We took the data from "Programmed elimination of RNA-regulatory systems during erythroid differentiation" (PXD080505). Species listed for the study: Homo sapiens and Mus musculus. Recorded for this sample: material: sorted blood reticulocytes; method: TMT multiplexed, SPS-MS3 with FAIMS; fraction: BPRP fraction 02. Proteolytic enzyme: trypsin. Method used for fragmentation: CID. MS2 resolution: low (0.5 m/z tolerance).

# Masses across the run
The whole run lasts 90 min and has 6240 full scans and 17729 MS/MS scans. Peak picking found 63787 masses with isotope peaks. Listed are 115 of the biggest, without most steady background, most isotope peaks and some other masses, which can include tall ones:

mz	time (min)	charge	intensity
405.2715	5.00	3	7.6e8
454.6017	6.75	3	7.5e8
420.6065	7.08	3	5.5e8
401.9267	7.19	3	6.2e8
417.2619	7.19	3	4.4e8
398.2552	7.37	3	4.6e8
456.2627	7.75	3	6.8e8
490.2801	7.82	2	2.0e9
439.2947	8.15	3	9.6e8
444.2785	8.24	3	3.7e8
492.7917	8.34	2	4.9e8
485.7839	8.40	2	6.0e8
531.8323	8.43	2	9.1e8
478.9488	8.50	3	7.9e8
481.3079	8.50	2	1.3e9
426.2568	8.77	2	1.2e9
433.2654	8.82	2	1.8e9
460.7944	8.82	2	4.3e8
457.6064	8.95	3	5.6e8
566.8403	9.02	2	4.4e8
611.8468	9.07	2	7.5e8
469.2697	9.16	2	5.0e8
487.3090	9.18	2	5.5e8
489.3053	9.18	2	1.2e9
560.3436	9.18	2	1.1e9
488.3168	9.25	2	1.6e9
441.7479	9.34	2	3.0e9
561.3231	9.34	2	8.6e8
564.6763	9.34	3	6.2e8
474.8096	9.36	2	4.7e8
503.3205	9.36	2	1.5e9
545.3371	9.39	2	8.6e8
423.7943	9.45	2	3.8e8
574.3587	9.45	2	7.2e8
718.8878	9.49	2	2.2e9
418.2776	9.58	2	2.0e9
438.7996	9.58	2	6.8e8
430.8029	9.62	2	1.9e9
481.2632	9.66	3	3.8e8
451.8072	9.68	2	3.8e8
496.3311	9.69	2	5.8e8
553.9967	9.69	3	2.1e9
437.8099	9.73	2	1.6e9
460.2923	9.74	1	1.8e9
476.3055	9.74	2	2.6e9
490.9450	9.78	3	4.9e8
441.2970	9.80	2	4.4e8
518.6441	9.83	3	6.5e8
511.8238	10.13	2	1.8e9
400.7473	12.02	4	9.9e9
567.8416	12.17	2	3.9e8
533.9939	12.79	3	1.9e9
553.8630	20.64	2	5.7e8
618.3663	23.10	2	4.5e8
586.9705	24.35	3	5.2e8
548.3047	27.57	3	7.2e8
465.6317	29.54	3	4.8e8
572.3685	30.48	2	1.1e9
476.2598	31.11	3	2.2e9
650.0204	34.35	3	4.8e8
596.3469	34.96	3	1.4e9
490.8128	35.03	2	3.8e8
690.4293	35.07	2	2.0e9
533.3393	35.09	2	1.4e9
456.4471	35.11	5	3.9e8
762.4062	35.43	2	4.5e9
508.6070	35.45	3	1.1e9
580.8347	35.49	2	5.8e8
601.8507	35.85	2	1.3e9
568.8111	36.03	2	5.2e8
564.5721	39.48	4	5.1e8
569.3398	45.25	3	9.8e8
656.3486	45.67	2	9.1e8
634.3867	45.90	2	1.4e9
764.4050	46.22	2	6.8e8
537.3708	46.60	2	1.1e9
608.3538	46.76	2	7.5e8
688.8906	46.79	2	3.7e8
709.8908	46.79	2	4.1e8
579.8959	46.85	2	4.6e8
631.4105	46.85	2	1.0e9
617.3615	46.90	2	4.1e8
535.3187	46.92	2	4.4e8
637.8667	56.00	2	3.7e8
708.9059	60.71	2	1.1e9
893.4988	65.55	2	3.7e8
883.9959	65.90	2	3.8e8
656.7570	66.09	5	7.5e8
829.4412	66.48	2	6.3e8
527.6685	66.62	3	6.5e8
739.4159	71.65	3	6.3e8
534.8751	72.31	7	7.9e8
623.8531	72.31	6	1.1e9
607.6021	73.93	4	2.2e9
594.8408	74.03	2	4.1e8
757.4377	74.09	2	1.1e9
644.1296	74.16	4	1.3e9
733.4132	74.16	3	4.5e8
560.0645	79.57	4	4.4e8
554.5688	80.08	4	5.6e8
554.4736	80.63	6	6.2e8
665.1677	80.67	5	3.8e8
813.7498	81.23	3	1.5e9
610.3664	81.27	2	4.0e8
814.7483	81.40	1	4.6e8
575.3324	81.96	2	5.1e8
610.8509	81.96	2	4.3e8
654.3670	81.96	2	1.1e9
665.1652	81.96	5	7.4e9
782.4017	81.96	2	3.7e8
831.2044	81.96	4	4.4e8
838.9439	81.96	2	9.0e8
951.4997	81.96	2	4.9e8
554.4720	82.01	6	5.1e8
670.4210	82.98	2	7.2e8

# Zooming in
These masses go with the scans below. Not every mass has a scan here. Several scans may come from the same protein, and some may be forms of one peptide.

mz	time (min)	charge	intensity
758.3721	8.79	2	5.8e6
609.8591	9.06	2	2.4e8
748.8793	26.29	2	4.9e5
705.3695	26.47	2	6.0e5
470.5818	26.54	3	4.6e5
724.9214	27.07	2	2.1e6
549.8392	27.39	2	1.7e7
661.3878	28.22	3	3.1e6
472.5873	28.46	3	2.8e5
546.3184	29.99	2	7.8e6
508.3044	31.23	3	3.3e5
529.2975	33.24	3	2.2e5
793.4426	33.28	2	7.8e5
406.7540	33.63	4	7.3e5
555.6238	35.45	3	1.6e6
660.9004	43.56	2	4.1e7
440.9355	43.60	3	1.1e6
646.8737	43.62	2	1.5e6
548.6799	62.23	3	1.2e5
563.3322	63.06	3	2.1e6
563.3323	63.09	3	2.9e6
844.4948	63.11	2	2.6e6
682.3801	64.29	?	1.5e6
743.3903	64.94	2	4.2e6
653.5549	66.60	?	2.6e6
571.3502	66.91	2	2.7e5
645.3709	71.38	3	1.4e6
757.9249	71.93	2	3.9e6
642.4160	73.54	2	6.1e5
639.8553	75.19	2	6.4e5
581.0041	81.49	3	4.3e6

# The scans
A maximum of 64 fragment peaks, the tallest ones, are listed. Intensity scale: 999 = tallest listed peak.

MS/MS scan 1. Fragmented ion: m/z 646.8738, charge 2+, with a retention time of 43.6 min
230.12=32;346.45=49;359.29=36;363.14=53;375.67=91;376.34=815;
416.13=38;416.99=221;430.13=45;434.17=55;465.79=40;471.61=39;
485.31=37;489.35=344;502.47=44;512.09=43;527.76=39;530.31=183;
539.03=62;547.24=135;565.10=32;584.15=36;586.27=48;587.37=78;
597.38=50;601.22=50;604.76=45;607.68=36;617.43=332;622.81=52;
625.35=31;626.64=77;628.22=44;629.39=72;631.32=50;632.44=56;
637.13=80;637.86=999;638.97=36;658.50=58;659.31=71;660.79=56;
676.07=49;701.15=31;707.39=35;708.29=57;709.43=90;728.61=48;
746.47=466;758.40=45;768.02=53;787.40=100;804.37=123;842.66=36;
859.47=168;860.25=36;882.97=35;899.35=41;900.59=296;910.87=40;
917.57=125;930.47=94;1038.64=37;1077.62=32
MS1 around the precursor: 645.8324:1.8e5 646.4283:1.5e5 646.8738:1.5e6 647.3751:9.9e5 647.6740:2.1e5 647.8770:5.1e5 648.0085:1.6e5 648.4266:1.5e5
Match: QSFALEQLK[TMT6plex]
Assignment confidence: almost certain
Source protein: Rho guanine nucleotide exchange factor 1 (Arhgef1, Q61210)
Annotated peaks: precursor-18^2 (637.86), y1 (376.34), y4 (746.47), y2 (489.35), y3 (617.43), b5-17 or y7-18^2 (530.31), y5 (859.47), b5 (547.24), b8 (917.57), b7 (804.37), b7-17 (787.40), y6 (930.47), b6-17 (659.31), b4 (434.17), b3 (363.14), y6^2 (465.79), b4-18 (416.13), y1-17 (359.29), y7 (1077.62)

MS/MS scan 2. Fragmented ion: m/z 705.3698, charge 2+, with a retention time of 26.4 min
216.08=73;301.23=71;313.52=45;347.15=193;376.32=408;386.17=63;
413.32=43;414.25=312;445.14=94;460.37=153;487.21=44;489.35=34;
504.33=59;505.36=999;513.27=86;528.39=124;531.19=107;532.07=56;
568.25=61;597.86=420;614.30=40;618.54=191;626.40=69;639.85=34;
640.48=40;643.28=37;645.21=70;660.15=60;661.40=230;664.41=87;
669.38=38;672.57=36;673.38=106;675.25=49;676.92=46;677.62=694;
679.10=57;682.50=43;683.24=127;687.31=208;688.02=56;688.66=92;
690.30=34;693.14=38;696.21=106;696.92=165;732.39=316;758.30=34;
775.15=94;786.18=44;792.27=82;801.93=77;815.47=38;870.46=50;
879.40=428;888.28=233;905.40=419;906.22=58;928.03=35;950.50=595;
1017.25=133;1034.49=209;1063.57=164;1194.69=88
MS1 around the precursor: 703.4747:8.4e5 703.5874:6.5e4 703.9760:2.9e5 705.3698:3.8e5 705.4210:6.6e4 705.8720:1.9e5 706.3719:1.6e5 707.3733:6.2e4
Match: SQMLAM[Oxidation]NIEK[TMT6plex]
Assignment confidence: almost certain
Source protein: Eukaryotic translation initiation factor 3 subunit E (Eif3e, P60229)
Annotated peaks: y2 (505.36), y6 (950.50), y5 (879.40), y8^2 (597.86), b8 (905.40), y1 (376.32), y4 (732.39), b9 (1034.49), b3 (347.15), y3 (618.54), y7 (1063.57), b4 (460.37), b5 (531.19), precursor-18^2 (696.21), y8 (1194.69), b5-18 (513.27), b7 (792.27), b2 (216.08), b8 iso1 (906.22), y2-18 (487.21)

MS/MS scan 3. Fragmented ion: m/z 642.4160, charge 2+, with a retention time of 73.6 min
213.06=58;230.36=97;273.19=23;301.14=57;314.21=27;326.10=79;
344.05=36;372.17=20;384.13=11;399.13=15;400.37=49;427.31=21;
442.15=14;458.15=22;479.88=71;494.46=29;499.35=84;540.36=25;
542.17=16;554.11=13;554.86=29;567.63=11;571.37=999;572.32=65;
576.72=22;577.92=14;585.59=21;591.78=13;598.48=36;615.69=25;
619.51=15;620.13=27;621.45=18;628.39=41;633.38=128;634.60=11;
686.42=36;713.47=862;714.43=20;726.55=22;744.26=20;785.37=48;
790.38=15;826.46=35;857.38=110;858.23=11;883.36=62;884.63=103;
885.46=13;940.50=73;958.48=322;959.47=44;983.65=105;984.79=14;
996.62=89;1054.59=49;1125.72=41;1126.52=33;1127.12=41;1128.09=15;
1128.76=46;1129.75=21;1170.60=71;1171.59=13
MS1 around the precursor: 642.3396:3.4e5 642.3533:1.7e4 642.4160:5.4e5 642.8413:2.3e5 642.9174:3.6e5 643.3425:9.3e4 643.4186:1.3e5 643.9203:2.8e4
Match: [TMT6plex]-AVVVDLGLIR
Assignment confidence: almost certain
Source protein: Intermembrane lipid transfer protein VPS13C (Vps13c, Q8BX70)
Annotated peaks: y5 (571.37), b5 (713.47), precursor-18^2 (633.38), y9 (983.65), y8 (884.63), b8 (996.62), b3 (499.35), y5 iso1 (572.32), b1 (301.14), b2 (400.37), b4 (598.48), y6 (686.42), b6 (826.46), a1 (273.19), b5 iso1 (714.43), y9 iso1 (984.79), y8 iso1 (885.46)

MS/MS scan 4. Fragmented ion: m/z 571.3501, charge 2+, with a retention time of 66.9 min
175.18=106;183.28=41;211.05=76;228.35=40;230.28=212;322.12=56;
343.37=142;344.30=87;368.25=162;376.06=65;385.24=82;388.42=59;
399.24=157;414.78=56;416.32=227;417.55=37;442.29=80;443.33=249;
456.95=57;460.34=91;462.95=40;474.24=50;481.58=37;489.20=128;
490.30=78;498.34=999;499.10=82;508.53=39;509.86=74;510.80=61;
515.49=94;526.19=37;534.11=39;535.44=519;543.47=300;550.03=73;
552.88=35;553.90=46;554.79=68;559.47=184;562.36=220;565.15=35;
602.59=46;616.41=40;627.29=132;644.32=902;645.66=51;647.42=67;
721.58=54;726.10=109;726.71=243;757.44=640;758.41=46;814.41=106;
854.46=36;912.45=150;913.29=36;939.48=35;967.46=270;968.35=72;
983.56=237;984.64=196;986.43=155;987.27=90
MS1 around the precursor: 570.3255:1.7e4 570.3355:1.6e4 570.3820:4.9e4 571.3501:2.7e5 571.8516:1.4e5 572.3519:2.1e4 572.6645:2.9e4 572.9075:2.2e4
Match: [TMT6plex]-WVELPIR
Assignment confidence: almost certain
Source protein: Interferon-induced helicase C domain-containing protein 1 (Ifih1, Q8R5F7)
Annotated peaks: y4 (498.34), b3 (644.32), b4 (757.44), b6 (967.46), b1 (416.32), precursor-18^2 (562.36), y3-17 (368.25), y5 (627.29), y1 (175.18), b2 (515.49), y3 (385.24), b6 iso1 (968.35), b4 iso1 (758.41), a3 (616.41), b5 (854.46)

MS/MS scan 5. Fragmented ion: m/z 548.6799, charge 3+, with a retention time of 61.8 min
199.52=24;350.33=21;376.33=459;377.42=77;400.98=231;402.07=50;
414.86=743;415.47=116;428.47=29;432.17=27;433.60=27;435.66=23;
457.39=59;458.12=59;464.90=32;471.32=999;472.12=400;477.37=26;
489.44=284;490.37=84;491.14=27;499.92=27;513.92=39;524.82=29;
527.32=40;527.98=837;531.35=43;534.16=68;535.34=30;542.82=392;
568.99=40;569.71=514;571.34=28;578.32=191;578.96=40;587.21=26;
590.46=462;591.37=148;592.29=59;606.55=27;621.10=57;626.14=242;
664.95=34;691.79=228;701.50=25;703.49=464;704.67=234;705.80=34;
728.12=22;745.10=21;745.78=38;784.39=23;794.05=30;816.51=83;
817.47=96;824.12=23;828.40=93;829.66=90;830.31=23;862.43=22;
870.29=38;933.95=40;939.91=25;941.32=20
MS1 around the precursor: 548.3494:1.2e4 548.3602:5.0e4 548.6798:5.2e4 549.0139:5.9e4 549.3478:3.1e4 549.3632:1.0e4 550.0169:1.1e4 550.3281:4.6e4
Match: [TMT6plex]-QYVAHILTLK[TMT6plex]
Assignment confidence: almost certain
Source protein: Intermembrane lipid transfer protein VPS13C (Vps13c, Q8BX70)
Annotated peaks: b6^2 (471.32), b7^2 (527.98), b5^2 (414.86), y4 (703.49), y3 (590.46), y1 (376.33), precursor-18^3 (542.82), y2 (489.44), b9-18^2 (626.14), y4 iso1 (704.67), b8^2 (578.32), y3 iso1 (591.37), b5 (828.40), y2 iso1 (490.37), y5 (816.51), y1 iso1 (377.42), y6^2 (477.37)

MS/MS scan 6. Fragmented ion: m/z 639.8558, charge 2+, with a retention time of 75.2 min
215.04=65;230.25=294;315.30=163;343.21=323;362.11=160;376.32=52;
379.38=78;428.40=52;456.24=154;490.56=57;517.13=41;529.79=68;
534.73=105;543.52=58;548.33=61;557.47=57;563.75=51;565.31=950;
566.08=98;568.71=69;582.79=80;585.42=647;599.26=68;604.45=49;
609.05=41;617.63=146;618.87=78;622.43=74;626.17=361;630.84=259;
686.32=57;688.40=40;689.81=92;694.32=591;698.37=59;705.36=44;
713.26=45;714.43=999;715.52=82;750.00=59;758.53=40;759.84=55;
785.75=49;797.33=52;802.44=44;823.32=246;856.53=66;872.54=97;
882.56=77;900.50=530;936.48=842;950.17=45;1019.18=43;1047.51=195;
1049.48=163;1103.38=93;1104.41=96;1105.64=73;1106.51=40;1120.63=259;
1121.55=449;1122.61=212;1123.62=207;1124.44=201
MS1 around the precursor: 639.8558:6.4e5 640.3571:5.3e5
Match: [TMT6plex]-ILEEWFGR
Assignment confidence: almost certain
Source protein: DIS3-like exonuclease 2 (Dis3l2, Q8CI75)
Annotated peaks: b4 (714.43), y4 (565.31), y7 (936.48), b3 (585.42), y5 (694.32), b5 (900.50), b1 (343.21), precursor-18^2 (630.84), y6 (823.32), b6 (1047.51), a1 (315.30), y3-17 (362.11), b2 (456.24), a5 (872.54), b4 iso1 (715.52), b5-18 (882.56), y2-17 (215.04), y4-17 (548.33), a3 (557.47), a2 (428.40)

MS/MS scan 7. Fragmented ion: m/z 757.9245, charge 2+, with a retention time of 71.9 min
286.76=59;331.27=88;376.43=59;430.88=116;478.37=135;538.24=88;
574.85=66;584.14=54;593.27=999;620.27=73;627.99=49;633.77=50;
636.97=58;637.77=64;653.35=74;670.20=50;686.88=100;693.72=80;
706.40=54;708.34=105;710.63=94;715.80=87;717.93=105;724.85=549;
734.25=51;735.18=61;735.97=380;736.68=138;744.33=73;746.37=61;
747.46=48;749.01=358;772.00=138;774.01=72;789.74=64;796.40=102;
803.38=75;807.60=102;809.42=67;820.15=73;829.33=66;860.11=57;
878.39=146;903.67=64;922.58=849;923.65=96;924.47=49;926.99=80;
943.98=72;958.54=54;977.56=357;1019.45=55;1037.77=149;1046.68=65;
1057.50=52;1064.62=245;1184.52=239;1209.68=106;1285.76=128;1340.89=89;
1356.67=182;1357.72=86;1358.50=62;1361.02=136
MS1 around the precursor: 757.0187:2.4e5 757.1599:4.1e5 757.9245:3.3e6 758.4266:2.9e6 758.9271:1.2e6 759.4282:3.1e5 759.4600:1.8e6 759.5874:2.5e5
Match: [TMT6plex]-TFDLTAVSYLR
Assignment confidence: almost certain
Source protein: Intermembrane lipid transfer protein VPS13C (Vps13c, Q8BX70)
Annotated peaks: b3 (593.27), y8 (922.58), precursor-18^2 (749.01), b7 (977.56), b8 (1064.62), y10 (1184.52), y9 (1037.77), b6 (878.39), b2 (478.37), b9-18 (1209.68), y6 (708.34), b5 (807.60), y8 iso1 (923.65), b10 (1340.89), y4 (538.24), b1 (331.27), y5-17 (620.27), y7 (809.42), b8-18 (1046.68), y9-18 (1019.45), b4 (706.40)

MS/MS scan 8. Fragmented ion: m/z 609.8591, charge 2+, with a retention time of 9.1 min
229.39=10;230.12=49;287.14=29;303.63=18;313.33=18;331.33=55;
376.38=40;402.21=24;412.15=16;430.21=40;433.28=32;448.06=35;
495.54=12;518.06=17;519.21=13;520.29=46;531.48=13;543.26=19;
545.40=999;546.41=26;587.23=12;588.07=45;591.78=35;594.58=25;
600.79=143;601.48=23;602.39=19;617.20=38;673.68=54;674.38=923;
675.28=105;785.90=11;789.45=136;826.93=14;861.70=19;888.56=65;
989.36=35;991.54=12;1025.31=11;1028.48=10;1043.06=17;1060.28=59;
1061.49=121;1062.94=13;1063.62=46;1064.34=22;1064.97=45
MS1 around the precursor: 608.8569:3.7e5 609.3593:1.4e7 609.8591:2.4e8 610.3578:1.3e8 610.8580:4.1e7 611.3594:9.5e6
Match: [TMT6plex]-TVDGPSGK[TMT6plex]
Assignment confidence: almost certain
Source protein: Glyceraldehyde-3-phosphate dehydrogenase (Gapdh, P16858)
Annotated peaks: b3 (545.40), y5 (674.38), precursor-18^2 (600.79), y6 (789.45), y5 iso1 (675.28), y7 (888.56), b1 (331.33), y3 (520.29), b2 (430.21), y1 (376.38), y4 (617.20), y2 (433.28), b3 iso1 (546.41), a2 (402.21)

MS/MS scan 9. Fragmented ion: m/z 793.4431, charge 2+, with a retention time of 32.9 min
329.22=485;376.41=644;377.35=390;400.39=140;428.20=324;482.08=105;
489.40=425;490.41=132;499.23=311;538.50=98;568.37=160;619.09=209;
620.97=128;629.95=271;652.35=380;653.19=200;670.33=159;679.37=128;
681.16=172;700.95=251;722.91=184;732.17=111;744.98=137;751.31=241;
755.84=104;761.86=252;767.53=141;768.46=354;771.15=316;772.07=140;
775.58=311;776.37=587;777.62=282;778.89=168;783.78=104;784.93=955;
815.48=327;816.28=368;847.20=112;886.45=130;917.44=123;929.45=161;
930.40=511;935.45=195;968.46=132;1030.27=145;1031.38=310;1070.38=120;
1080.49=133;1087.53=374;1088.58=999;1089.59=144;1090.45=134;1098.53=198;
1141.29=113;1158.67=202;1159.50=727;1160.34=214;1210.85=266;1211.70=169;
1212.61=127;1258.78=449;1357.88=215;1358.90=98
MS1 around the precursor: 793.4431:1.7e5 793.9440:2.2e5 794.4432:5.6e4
Match: TQVVAGTNYYIK[TMT6plex]
Assignment confidence: almost certain
Source protein: Cystatin-A (CSTA, P01040, Homo sapiens)
Annotated peaks: y1 (376.41), b3 (329.22), y2 (489.40), y3 (652.35), y7 (1087.53), y4 (815.48), b4 (428.20), b8 (771.15), b5 (499.23), y8 (1158.67), y3 iso1 (653.19), y5 (929.45), b8 iso1 (772.07), b10-17 (1080.49), y2 iso1 (490.41), b9-17 (917.44), b5-17 (482.08)

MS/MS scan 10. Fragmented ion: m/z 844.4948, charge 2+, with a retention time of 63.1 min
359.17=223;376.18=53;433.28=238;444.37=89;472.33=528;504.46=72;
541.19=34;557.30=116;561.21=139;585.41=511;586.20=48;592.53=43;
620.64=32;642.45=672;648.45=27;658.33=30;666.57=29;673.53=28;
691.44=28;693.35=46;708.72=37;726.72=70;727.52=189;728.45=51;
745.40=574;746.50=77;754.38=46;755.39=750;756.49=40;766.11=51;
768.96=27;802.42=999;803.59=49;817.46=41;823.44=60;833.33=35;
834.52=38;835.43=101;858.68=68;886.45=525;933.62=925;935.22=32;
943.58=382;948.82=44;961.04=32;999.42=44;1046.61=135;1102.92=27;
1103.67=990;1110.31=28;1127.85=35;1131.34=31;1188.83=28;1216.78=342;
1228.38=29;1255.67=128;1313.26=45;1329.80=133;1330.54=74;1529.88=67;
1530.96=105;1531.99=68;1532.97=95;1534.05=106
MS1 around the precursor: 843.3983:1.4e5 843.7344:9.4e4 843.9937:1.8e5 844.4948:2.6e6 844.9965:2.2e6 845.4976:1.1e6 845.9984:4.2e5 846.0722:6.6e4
Match: [TMT6plex]-ELIGIMGPSGAGK[TMT6plex]
Assignment confidence: almost certain
Source protein: ATP-binding cassette subfamily G member 4 (Abcg4, Q91WA9)
Annotated peaks: y7 (802.42), y10 (1103.67), y8 (933.62), b5 (755.39), b4 (642.45), y6 (745.40), b2 (472.33), b6 (886.45), b3 (585.41), b7 (943.58), y11 (1216.78), y2 (433.28), b1 (359.17), a5 (727.52), y4 (561.21), y9 (1046.61), y12 (1329.80), b11 (1255.67), a3 (557.30), precursor-18^2 (835.43), a2 (444.37), y6 iso1 (746.50), y3 (504.46), y1 (376.18), y7 iso1 (803.59), b5 iso1 (756.49), y5 (648.45)

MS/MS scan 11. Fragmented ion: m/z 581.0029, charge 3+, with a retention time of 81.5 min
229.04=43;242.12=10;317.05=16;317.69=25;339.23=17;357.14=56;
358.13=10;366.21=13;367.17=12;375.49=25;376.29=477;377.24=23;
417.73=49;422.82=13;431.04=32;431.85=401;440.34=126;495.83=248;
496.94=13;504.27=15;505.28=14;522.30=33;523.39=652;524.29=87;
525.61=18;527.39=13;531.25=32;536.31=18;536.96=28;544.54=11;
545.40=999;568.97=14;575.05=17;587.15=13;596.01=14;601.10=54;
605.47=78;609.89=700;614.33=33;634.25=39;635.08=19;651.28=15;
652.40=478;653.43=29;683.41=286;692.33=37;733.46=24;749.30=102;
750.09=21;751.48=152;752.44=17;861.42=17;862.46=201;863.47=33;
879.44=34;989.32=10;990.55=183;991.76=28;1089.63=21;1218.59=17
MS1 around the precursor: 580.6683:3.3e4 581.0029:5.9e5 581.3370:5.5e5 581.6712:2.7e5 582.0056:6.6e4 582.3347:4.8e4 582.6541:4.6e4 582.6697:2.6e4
Match: [TMT6plex]-DFLSGIQVEFK[TMT6plex]
Assignment confidence: almost certain
Source protein: Intermembrane lipid transfer protein VPS13C (Vps13c, Q8BX70)
Annotated peaks: b8^2 (545.40), b9^2 (609.89), y2 (523.39), y3 (652.40), y1 (376.29), b6^2 (431.85), b10^2 (683.41), b7^2 (495.83), b6 (862.46), b7 (990.55), y4 (751.48), y5^2 (440.34), b5 (749.30), y2 iso1 (524.29), b3 (605.47), b4 (692.33), y5 (879.44), b6 iso1 (863.47), y3 iso1 (653.43), b5^2 (375.49), y4-18 (733.46), y1 iso1 (377.24), b8 (1089.63), y4 iso1 (752.44)

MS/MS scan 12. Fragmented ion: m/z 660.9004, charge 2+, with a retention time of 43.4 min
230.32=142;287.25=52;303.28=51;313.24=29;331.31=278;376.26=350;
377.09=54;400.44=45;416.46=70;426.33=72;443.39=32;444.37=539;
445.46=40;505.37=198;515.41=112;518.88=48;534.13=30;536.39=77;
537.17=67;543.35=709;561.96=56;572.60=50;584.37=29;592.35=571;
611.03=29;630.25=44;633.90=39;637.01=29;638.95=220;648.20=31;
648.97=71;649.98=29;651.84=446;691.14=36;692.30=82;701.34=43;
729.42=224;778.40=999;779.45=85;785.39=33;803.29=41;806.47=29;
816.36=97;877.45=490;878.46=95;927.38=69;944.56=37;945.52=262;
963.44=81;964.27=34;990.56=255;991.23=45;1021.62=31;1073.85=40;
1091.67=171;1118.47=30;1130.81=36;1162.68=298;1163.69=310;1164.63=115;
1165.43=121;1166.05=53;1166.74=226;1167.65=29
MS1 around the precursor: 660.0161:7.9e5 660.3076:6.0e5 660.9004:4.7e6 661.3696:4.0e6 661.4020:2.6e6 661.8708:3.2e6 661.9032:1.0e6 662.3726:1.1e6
Match: [TMT6plex]-TLVWSEK[TMT6plex]
Assignment confidence: almost certain
Source protein: Leukotriene A-4 hydrolase (Lta4h, P24527)
Annotated peaks: y4 (778.40), b3 (543.35), y3 (592.35), b2 (444.37), y5 (877.45), precursor-18^2 (651.84), y1 (376.26), b1 (331.31), b6 (945.52), y6 (990.56), b4 (729.42), y2 (505.37), a3 (515.41), b5 (816.36), y5 iso1 (878.46), y4 iso1 (779.45), b2-18 (426.33), y1 iso1 (377.09), a1 (303.28), b2 iso1 (445.46)

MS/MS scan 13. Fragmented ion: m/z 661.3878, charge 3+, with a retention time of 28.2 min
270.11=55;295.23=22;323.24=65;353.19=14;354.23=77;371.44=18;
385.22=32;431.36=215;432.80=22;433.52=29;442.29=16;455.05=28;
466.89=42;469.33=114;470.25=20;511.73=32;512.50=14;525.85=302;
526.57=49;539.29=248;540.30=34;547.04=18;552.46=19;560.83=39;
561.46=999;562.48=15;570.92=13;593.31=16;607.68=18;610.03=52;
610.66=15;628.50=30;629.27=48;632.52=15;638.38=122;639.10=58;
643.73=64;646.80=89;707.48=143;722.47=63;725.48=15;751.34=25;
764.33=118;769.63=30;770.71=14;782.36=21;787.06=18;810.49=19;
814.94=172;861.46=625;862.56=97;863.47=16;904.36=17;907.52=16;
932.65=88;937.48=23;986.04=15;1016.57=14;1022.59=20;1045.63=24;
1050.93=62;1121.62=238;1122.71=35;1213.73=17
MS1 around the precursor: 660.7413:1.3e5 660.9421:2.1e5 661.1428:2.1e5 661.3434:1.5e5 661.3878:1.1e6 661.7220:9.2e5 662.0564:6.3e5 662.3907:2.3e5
Match: [TMT6plex]-RGQPTPALAPGPAPAPVR
Assignment confidence: almost certain
Source protein: DnaJ homolog subfamily B member 6 (Dnajb6, O54946)
Annotated peaks: b9^2 (561.46), y9 (861.46), b8^2 (525.85), y5 (539.29), b9 (1121.62), y9^2 (431.36), y7 (707.48), b11^2 (638.38), y8 (764.33), b7^2 (469.33), y9 iso1 (862.56), y10 (932.65), b13^2 (722.47), y5^2 (270.11), b10^2 (610.03), y10^2 (466.89), b9 iso1 (1122.71), y5 iso1 (540.30), b5^2 (385.22), b5-18 (751.34), y11 (1045.63), b7 (937.48), a8 (1022.59)

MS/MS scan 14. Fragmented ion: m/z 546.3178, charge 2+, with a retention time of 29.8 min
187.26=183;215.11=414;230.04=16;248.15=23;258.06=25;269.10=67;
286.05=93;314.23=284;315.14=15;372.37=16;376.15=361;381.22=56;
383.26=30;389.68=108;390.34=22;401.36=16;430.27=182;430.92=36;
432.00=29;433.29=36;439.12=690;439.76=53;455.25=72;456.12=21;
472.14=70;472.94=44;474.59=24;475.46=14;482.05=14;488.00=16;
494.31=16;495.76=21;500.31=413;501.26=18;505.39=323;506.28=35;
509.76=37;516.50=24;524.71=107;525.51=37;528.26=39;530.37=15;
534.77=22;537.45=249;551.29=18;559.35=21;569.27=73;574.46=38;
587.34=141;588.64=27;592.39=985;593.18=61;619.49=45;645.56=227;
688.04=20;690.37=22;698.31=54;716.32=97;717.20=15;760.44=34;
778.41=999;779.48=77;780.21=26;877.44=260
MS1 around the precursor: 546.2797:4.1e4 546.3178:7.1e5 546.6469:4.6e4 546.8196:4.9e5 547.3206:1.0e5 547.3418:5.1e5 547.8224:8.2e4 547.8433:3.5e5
Relative to scan 12, this peptide measures about 229.17 Da lighter. The peaks in common include that scan's y1, y2, y3, y4 and y5. Shifted by that mass: that scan's b2 to 215.11, b3 to 314.23, b4 to 500.31, b5 to 587.34, b6 to 716.32.
Match: TLVWSEK[TMT6plex]
Assignment confidence: almost certain
Source protein: Leukotriene A-4 hydrolase (Lta4h, P24527)
Annotated peaks: y4 (778.41), y3 (592.39), y5^2 (439.12), b2 (215.11), b4 (500.31), y1 (376.15), y2 (505.39), b3 (314.23), y5 (877.44), precursor-18^2 (537.45), a2 (187.26), y5-18^2 (430.27), b5 (587.34), y4^2 (389.68), b6 (716.32), y4 iso1 (779.48), b5-18 (569.27), b6-18 (698.31), y2 iso1 (506.28), y4-18 (760.44), a5 (559.35), y6^2 (495.76), b4 iso1 (501.26), b6 iso1 (717.20)

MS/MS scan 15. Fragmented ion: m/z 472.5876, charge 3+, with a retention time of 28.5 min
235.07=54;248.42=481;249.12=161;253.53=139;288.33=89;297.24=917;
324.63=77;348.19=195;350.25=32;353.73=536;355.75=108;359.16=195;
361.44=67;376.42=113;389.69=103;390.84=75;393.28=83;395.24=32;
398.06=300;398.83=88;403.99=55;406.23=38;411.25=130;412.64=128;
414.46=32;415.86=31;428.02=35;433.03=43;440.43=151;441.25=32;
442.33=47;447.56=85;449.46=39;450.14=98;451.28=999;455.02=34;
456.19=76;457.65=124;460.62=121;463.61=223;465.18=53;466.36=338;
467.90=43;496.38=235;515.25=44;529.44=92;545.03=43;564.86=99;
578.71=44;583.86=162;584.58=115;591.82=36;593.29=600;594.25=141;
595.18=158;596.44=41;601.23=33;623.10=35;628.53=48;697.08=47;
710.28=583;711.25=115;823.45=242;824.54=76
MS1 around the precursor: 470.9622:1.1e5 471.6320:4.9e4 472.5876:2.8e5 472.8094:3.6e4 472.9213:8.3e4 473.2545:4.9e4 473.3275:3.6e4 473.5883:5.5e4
Match: [TMT6plex]-YSDDIPHALR
Assignment confidence: almost certain
Source protein: Eukaryotic translation initiation factor 3 subunit E (Eif3e, P60229)
Annotated peaks: y5^2 (297.24), y5 (593.29), b4 (710.28), y6^2 (353.73), b5 (823.45), y4 (496.38), y3 (359.16), b3 (595.18), y5 iso1 (594.25), y7^2 (411.25), b5^2 (412.64), b6^2 (460.62), b4 iso1 (711.25), b8^2 (564.86), b7^2 (529.44), b1 (393.28), b5 iso1 (824.54)

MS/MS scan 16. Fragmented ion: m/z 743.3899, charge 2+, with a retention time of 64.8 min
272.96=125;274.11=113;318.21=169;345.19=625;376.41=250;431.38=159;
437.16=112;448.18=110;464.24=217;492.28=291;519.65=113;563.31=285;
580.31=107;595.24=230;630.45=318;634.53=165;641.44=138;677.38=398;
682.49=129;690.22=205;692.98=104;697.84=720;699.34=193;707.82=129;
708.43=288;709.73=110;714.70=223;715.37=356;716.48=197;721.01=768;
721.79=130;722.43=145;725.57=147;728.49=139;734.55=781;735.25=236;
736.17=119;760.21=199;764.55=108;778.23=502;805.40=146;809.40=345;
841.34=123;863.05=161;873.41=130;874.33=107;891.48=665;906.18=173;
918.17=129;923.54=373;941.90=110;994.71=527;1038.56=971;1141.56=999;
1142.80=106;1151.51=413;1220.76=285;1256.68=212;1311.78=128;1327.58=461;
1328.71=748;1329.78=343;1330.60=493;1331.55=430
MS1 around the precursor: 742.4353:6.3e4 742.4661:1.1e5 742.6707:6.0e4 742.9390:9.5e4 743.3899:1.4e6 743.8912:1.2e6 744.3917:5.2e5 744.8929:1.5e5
Match: [TMT6plex]-DFANTLFIC[Carbamidomethyl]R
Assignment confidence: almost certain
Source protein: DIS3-like exonuclease 2 (Dis3l2, Q8CI75)
Annotated peaks: y9 (1141.56), b7 (1038.56), precursor-18^2 (734.55), b6 (891.48), b1 (345.19), y8 (994.71), b8 (1151.51), b4 (677.38), y7 (923.54), y6 (809.40), b2 (492.28), y5 (708.43), b3 (563.31), y4 (595.24), a2 (464.24), y2-17 (318.21), b6-18 (873.41), b9 (1311.78), y3 (448.18)

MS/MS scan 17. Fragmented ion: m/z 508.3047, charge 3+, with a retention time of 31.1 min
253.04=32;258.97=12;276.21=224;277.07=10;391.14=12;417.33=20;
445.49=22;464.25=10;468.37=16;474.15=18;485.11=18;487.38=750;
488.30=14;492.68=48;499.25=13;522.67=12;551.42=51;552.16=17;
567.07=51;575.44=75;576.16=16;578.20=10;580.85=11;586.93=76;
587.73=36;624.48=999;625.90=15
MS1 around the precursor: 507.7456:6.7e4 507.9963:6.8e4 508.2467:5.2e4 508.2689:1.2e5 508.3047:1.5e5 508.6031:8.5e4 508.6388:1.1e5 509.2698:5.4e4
Match: [TMT6plex]-K[TMT6plex]FVIADDTR
Assignment confidence: highly likely
Source protein: Interferon-induced helicase C domain-containing protein 1 (Ifih1, Q8R5F7)
Annotated peaks: b7^2 (624.48), y2 (276.21), b6^2 (567.07), b3^2 (417.33)

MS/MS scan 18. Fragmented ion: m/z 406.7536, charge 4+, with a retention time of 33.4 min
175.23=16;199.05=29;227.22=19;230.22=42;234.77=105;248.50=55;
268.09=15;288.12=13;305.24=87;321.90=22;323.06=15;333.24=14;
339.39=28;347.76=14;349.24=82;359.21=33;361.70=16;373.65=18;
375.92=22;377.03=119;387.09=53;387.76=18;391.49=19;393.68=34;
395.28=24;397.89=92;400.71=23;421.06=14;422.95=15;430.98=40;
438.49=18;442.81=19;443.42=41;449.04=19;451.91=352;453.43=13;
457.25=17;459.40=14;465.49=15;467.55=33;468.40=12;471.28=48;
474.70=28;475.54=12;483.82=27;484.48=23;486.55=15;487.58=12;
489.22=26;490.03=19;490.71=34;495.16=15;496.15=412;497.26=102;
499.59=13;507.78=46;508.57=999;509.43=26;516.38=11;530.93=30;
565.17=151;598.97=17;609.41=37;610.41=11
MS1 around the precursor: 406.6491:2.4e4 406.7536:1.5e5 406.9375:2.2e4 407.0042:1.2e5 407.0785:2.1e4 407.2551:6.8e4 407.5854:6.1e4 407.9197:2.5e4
Match: [TMT6plex]-EHILEQLK[TMT6plex]R
Assignment confidence: highly likely
Source protein: Intermembrane lipid transfer protein VPS13C (Vps13c, Q8BX70)
Annotated peaks: y6^2 (508.57), b2 (496.15), y5^2 (451.91), y7^2 (565.17), y7^3 (377.03), b2 iso1 (497.26), b3^2 (305.24), b3 (609.41), b1 (359.21), b3 iso1 (610.41)

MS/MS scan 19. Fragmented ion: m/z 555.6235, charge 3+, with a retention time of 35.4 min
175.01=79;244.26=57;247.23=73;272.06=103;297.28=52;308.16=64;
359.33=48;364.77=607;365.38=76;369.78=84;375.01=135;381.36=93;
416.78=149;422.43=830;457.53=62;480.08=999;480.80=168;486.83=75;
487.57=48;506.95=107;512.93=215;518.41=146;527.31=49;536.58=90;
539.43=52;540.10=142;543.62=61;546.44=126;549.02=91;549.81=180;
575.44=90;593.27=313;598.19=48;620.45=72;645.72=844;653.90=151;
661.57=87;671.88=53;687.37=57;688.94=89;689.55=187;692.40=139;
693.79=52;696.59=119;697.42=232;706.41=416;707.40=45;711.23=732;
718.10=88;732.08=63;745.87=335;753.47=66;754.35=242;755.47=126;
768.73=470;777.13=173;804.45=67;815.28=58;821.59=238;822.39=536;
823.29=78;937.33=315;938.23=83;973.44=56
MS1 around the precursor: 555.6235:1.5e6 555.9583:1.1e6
Compared with scan 15, the neutral mass is about 249.11 Da heavier. The peaks in common include scan 15's y3, y5 and y5^2. Shifted by that mass, divided by the ion's charge: scan 15's b7^2 to 653.90 (b9^2 here), b8^2 to 689.55 (b10^2 here).
Match: [TMT6plex]-NLYSDDIPHALR, carrying a sodium ion in place of a proton (+21.982 Da) at an undetermined site
Assignment confidence: highly likely
Source protein: Eukaryotic translation initiation factor 3 subunit E (Eif3e, P60229)
Annotated peaks: y8^2 or b6^2 (480.08), y7^2 (422.43), b5 (822.39), y6 (706.41), b11^2 (745.87), y5 (593.27), b10^2 (689.55), precursor-18^3 (549.81), b9^2 (653.90), b7^2 (536.58), y11^2 (661.57), y1 (175.01), b5 iso1 (823.29), b3 (620.45), b5-18 (804.45), y5^2 (297.28), y3 (359.33)

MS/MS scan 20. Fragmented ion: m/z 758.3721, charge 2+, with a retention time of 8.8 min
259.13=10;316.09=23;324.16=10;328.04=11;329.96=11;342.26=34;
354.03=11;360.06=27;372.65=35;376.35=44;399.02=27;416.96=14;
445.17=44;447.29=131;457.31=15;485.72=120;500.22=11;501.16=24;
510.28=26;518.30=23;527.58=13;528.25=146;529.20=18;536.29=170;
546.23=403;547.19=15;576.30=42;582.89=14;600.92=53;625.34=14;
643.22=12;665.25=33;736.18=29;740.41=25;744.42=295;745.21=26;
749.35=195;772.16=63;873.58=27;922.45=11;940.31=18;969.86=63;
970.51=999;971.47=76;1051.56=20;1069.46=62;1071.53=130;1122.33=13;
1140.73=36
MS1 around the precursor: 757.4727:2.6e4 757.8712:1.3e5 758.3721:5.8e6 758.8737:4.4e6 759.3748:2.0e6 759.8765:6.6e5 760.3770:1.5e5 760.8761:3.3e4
Match: DAEETPEPAEAK[TMT6plex]
Assignment confidence: almost certain
Source protein: Serine/threonine-protein phosphatase 6 regulatory subunit 3 (Ppp6r3, Q922D4)
Annotated peaks: y7 (970.51), b5 (546.23), y5 (744.42), precursor-18^2 (749.35), y8^2 (536.29), b5-18 (528.25), y2 (447.29), y8 (1071.53), y7^2 (485.72), y7 iso1 (971.47), b7 (772.16), b10 (1069.46), y9^2 (600.92), b4 (445.17), y1 (376.35), y3 (576.30), y10^2 (665.25), y6 (873.58), a5 (518.30), b3 (316.09), b5-18 iso1 (529.20), b5 iso1 (547.19), b6 (643.22)

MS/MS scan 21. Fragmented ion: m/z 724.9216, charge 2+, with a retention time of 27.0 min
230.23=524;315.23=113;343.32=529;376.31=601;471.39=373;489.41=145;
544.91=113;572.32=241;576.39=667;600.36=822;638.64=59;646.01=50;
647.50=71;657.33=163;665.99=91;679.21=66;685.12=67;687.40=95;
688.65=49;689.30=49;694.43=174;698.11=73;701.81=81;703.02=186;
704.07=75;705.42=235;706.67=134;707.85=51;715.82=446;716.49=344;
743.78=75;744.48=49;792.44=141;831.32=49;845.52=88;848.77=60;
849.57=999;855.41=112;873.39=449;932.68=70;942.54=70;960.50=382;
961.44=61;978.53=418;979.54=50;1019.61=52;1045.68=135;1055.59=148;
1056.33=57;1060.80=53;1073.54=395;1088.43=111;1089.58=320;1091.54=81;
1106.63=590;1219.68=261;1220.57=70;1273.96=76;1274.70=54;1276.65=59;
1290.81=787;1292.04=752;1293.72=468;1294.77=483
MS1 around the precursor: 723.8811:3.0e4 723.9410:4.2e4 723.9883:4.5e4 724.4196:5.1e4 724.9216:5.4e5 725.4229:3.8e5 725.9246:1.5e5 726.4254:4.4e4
Match: [TMT6plex]-LQEGSESLK[TMT6plex]
Assignment confidence: almost certain
Source protein: Signal transducer and activator of transcription 2 (Stat2, Q9WVL2)
Annotated peaks: y6 (849.57), b3 (600.36), y3 (576.39), y1 (376.31), y8 (1106.63), b1 (343.32), b6 (873.39), precursor-18^2 (715.82), y7 (978.53), b8 (1073.54), b7 (960.50), b2 or y2-18 (471.39), y8-17 (1089.58), a3 (572.32), y4 (705.42), b4 (657.33), b8-18 (1055.59), y2 (489.41), y5 (792.44), y8-18^2 (544.91), a1 (315.23), b6-18 (855.41), y4-18 (687.40), b7-18 (942.54), y7 iso1 (979.54), b5 (744.48)

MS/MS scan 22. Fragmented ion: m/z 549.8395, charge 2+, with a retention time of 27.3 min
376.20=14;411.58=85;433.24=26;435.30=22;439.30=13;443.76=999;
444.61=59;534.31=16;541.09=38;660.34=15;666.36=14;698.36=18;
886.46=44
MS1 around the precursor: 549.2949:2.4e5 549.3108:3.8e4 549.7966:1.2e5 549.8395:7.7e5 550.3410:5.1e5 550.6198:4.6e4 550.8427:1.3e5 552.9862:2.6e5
Match: VIPELNGK[TMT6plex]
Assignment confidence: almost certain
Source protein: Glyceraldehyde-3-phosphate dehydrogenase (Gapdh, P16858)
Annotated peaks: y6^2 (443.76), y6 (886.46), y2 (433.24), b5-18 (534.31), y1 (376.20), b6 (666.36), b4 (439.30)

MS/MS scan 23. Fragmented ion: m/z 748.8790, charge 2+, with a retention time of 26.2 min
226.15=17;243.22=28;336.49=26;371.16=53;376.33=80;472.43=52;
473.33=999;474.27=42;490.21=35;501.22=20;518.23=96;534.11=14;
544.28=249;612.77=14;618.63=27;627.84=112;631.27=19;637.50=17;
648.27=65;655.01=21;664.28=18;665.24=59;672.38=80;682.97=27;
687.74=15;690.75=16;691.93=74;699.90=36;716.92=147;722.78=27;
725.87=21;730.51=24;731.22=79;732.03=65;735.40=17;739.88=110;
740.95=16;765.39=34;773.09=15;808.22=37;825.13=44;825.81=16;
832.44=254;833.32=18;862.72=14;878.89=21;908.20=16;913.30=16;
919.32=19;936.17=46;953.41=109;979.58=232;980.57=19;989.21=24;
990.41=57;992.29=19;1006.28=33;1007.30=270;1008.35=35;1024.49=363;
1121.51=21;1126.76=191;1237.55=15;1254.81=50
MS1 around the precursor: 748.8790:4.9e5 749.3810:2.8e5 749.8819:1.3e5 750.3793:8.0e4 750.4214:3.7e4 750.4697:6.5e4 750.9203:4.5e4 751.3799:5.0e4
Match: NQQFFC[Carbamidomethyl]QAPK[TMT6plex]
Assignment confidence: almost certain
Source protein: Signal transducer and activator of transcription 2 (Stat2, Q9WVL2)
Annotated peaks: y2 (473.33), b8 (1024.49), b8-17 (1007.30), y5 (832.44), y3 (544.28), y6 (979.58), y7 (1126.76), y8^2 (627.84), precursor-18^2 (739.88), b7 (953.41), b4 (518.23), y1 (376.33), y4 (672.38), y9^2 (691.93), b5-17 (648.27), b5 (665.24), b3 (371.16), y8 (1254.81), b6 (825.13), y2 iso1 (474.27), b6-17 (808.22), b8-17 iso1 (1008.35), b8-18 (1006.28), b2 (243.22), b9 (1121.51), b4-17 (501.22), y6 iso1 (980.57), y5 iso1 (833.32)

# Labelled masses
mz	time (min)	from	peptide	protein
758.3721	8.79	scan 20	DAEETPEPAEAK[TMT6plex]	Ppp6r3
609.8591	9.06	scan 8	[TMT6plex]-TVDGPSGK[TMT6plex]	Gapdh
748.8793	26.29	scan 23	NQQFFC[Carbamidomethyl]QAPK[TMT6plex]	Stat2
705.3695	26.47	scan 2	SQMLAM[Oxidation]NIEK[TMT6plex]	Eif3e
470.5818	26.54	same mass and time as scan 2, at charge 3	SQMLAM[Oxidation]NIEK[TMT6plex]	Eif3e
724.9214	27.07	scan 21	[TMT6plex]-LQEGSESLK[TMT6plex]	Stat2
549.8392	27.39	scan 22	VIPELNGK[TMT6plex]	Gapdh
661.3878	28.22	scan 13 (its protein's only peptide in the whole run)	[TMT6plex]-RGQPTPALAPGPAPAPVR	Dnajb6 (rests on one peptide)
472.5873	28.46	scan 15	[TMT6plex]-YSDDIPHALR	Eif3e
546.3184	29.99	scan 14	TLVWSEK[TMT6plex]	Lta4h
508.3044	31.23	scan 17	[TMT6plex]-K[TMT6plex]FVIADDTR	Ifih1
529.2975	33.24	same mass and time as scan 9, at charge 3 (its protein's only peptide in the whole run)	TQVVAGTNYYIK[TMT6plex]	CSTA (rests on one peptide)
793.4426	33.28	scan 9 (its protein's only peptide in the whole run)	TQVVAGTNYYIK[TMT6plex]	CSTA (rests on one peptide)
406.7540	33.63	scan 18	[TMT6plex]-EHILEQLK[TMT6plex]R	Vps13c
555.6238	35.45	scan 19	[TMT6plex]-NLYSDDIPHALR with a sodium ion in place of a proton (+21.982 Da); the site is not settled	Eif3e
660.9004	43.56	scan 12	[TMT6plex]-TLVWSEK[TMT6plex]	Lta4h
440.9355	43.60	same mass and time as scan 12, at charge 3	[TMT6plex]-TLVWSEK[TMT6plex]	Lta4h
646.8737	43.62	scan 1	QSFALEQLK[TMT6plex]	Arhgef1
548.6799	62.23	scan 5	[TMT6plex]-QYVAHILTLK[TMT6plex]	Vps13c
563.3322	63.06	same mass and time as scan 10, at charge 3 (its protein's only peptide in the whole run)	[TMT6plex]-ELIGIMGPSGAGK[TMT6plex]	Abcg4 (rests on one peptide)
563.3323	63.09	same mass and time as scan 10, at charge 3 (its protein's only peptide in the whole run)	[TMT6plex]-ELIGIMGPSGAGK[TMT6plex]	Abcg4 (rests on one peptide)
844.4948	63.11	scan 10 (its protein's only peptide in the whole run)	[TMT6plex]-ELIGIMGPSGAGK[TMT6plex]	Abcg4 (rests on one peptide)
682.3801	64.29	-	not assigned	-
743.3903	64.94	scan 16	[TMT6plex]-DFANTLFIC[Carbamidomethyl]R	Dis3l2
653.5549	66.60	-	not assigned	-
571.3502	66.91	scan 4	[TMT6plex]-WVELPIR	Ifih1
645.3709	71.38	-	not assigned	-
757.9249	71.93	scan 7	[TMT6plex]-TFDLTAVSYLR	Vps13c
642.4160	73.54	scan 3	[TMT6plex]-AVVVDLGLIR	Vps13c
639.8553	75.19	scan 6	[TMT6plex]-ILEEWFGR	Dis3l2
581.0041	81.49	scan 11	[TMT6plex]-DFLSGIQVEFK[TMT6plex]	Vps13c

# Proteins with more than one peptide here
- Scans 2, 15 and 19: 3 peptides of Eukaryotic translation initiation factor 3 subunit E (Eif3e, P60229). These scans cover residues 60-71 and 415-424 of its 445 residues.
- Scans 3, 5, 7, 11 and 18: 5 peptides of Intermembrane lipid transfer protein VPS13C (Vps13c, Q8BX70). These scans cover residues 272-280, 525-534, 949-959, 1259-1268 and 3177-3187 of its 3748 residues.
- Scans 4 and 17: 2 peptides of Interferon-induced helicase C domain-containing protein 1 (Ifih1, Q8R5F7). These scans cover residues 539-547 and 1003-1009 of its 1025 residues.
- Scans 6 and 16: 2 peptides of DIS3-like exonuclease 2 (Dis3l2, Q8CI75). These scans cover residues 293-302 and 474-481 of its 870 residues.
- Scans 8 and 22: 2 peptides of Glyceraldehyde-3-phosphate dehydrogenase (Gapdh, P16858). These scans cover residues 185-192 and 218-225 of its 333 residues.
- Scans 21 and 23: 2 peptides of Signal transducer and activator of transcription 2 (Stat2, Q9WVL2). These scans cover residues 350-358 and 480-489 of its 923 residues.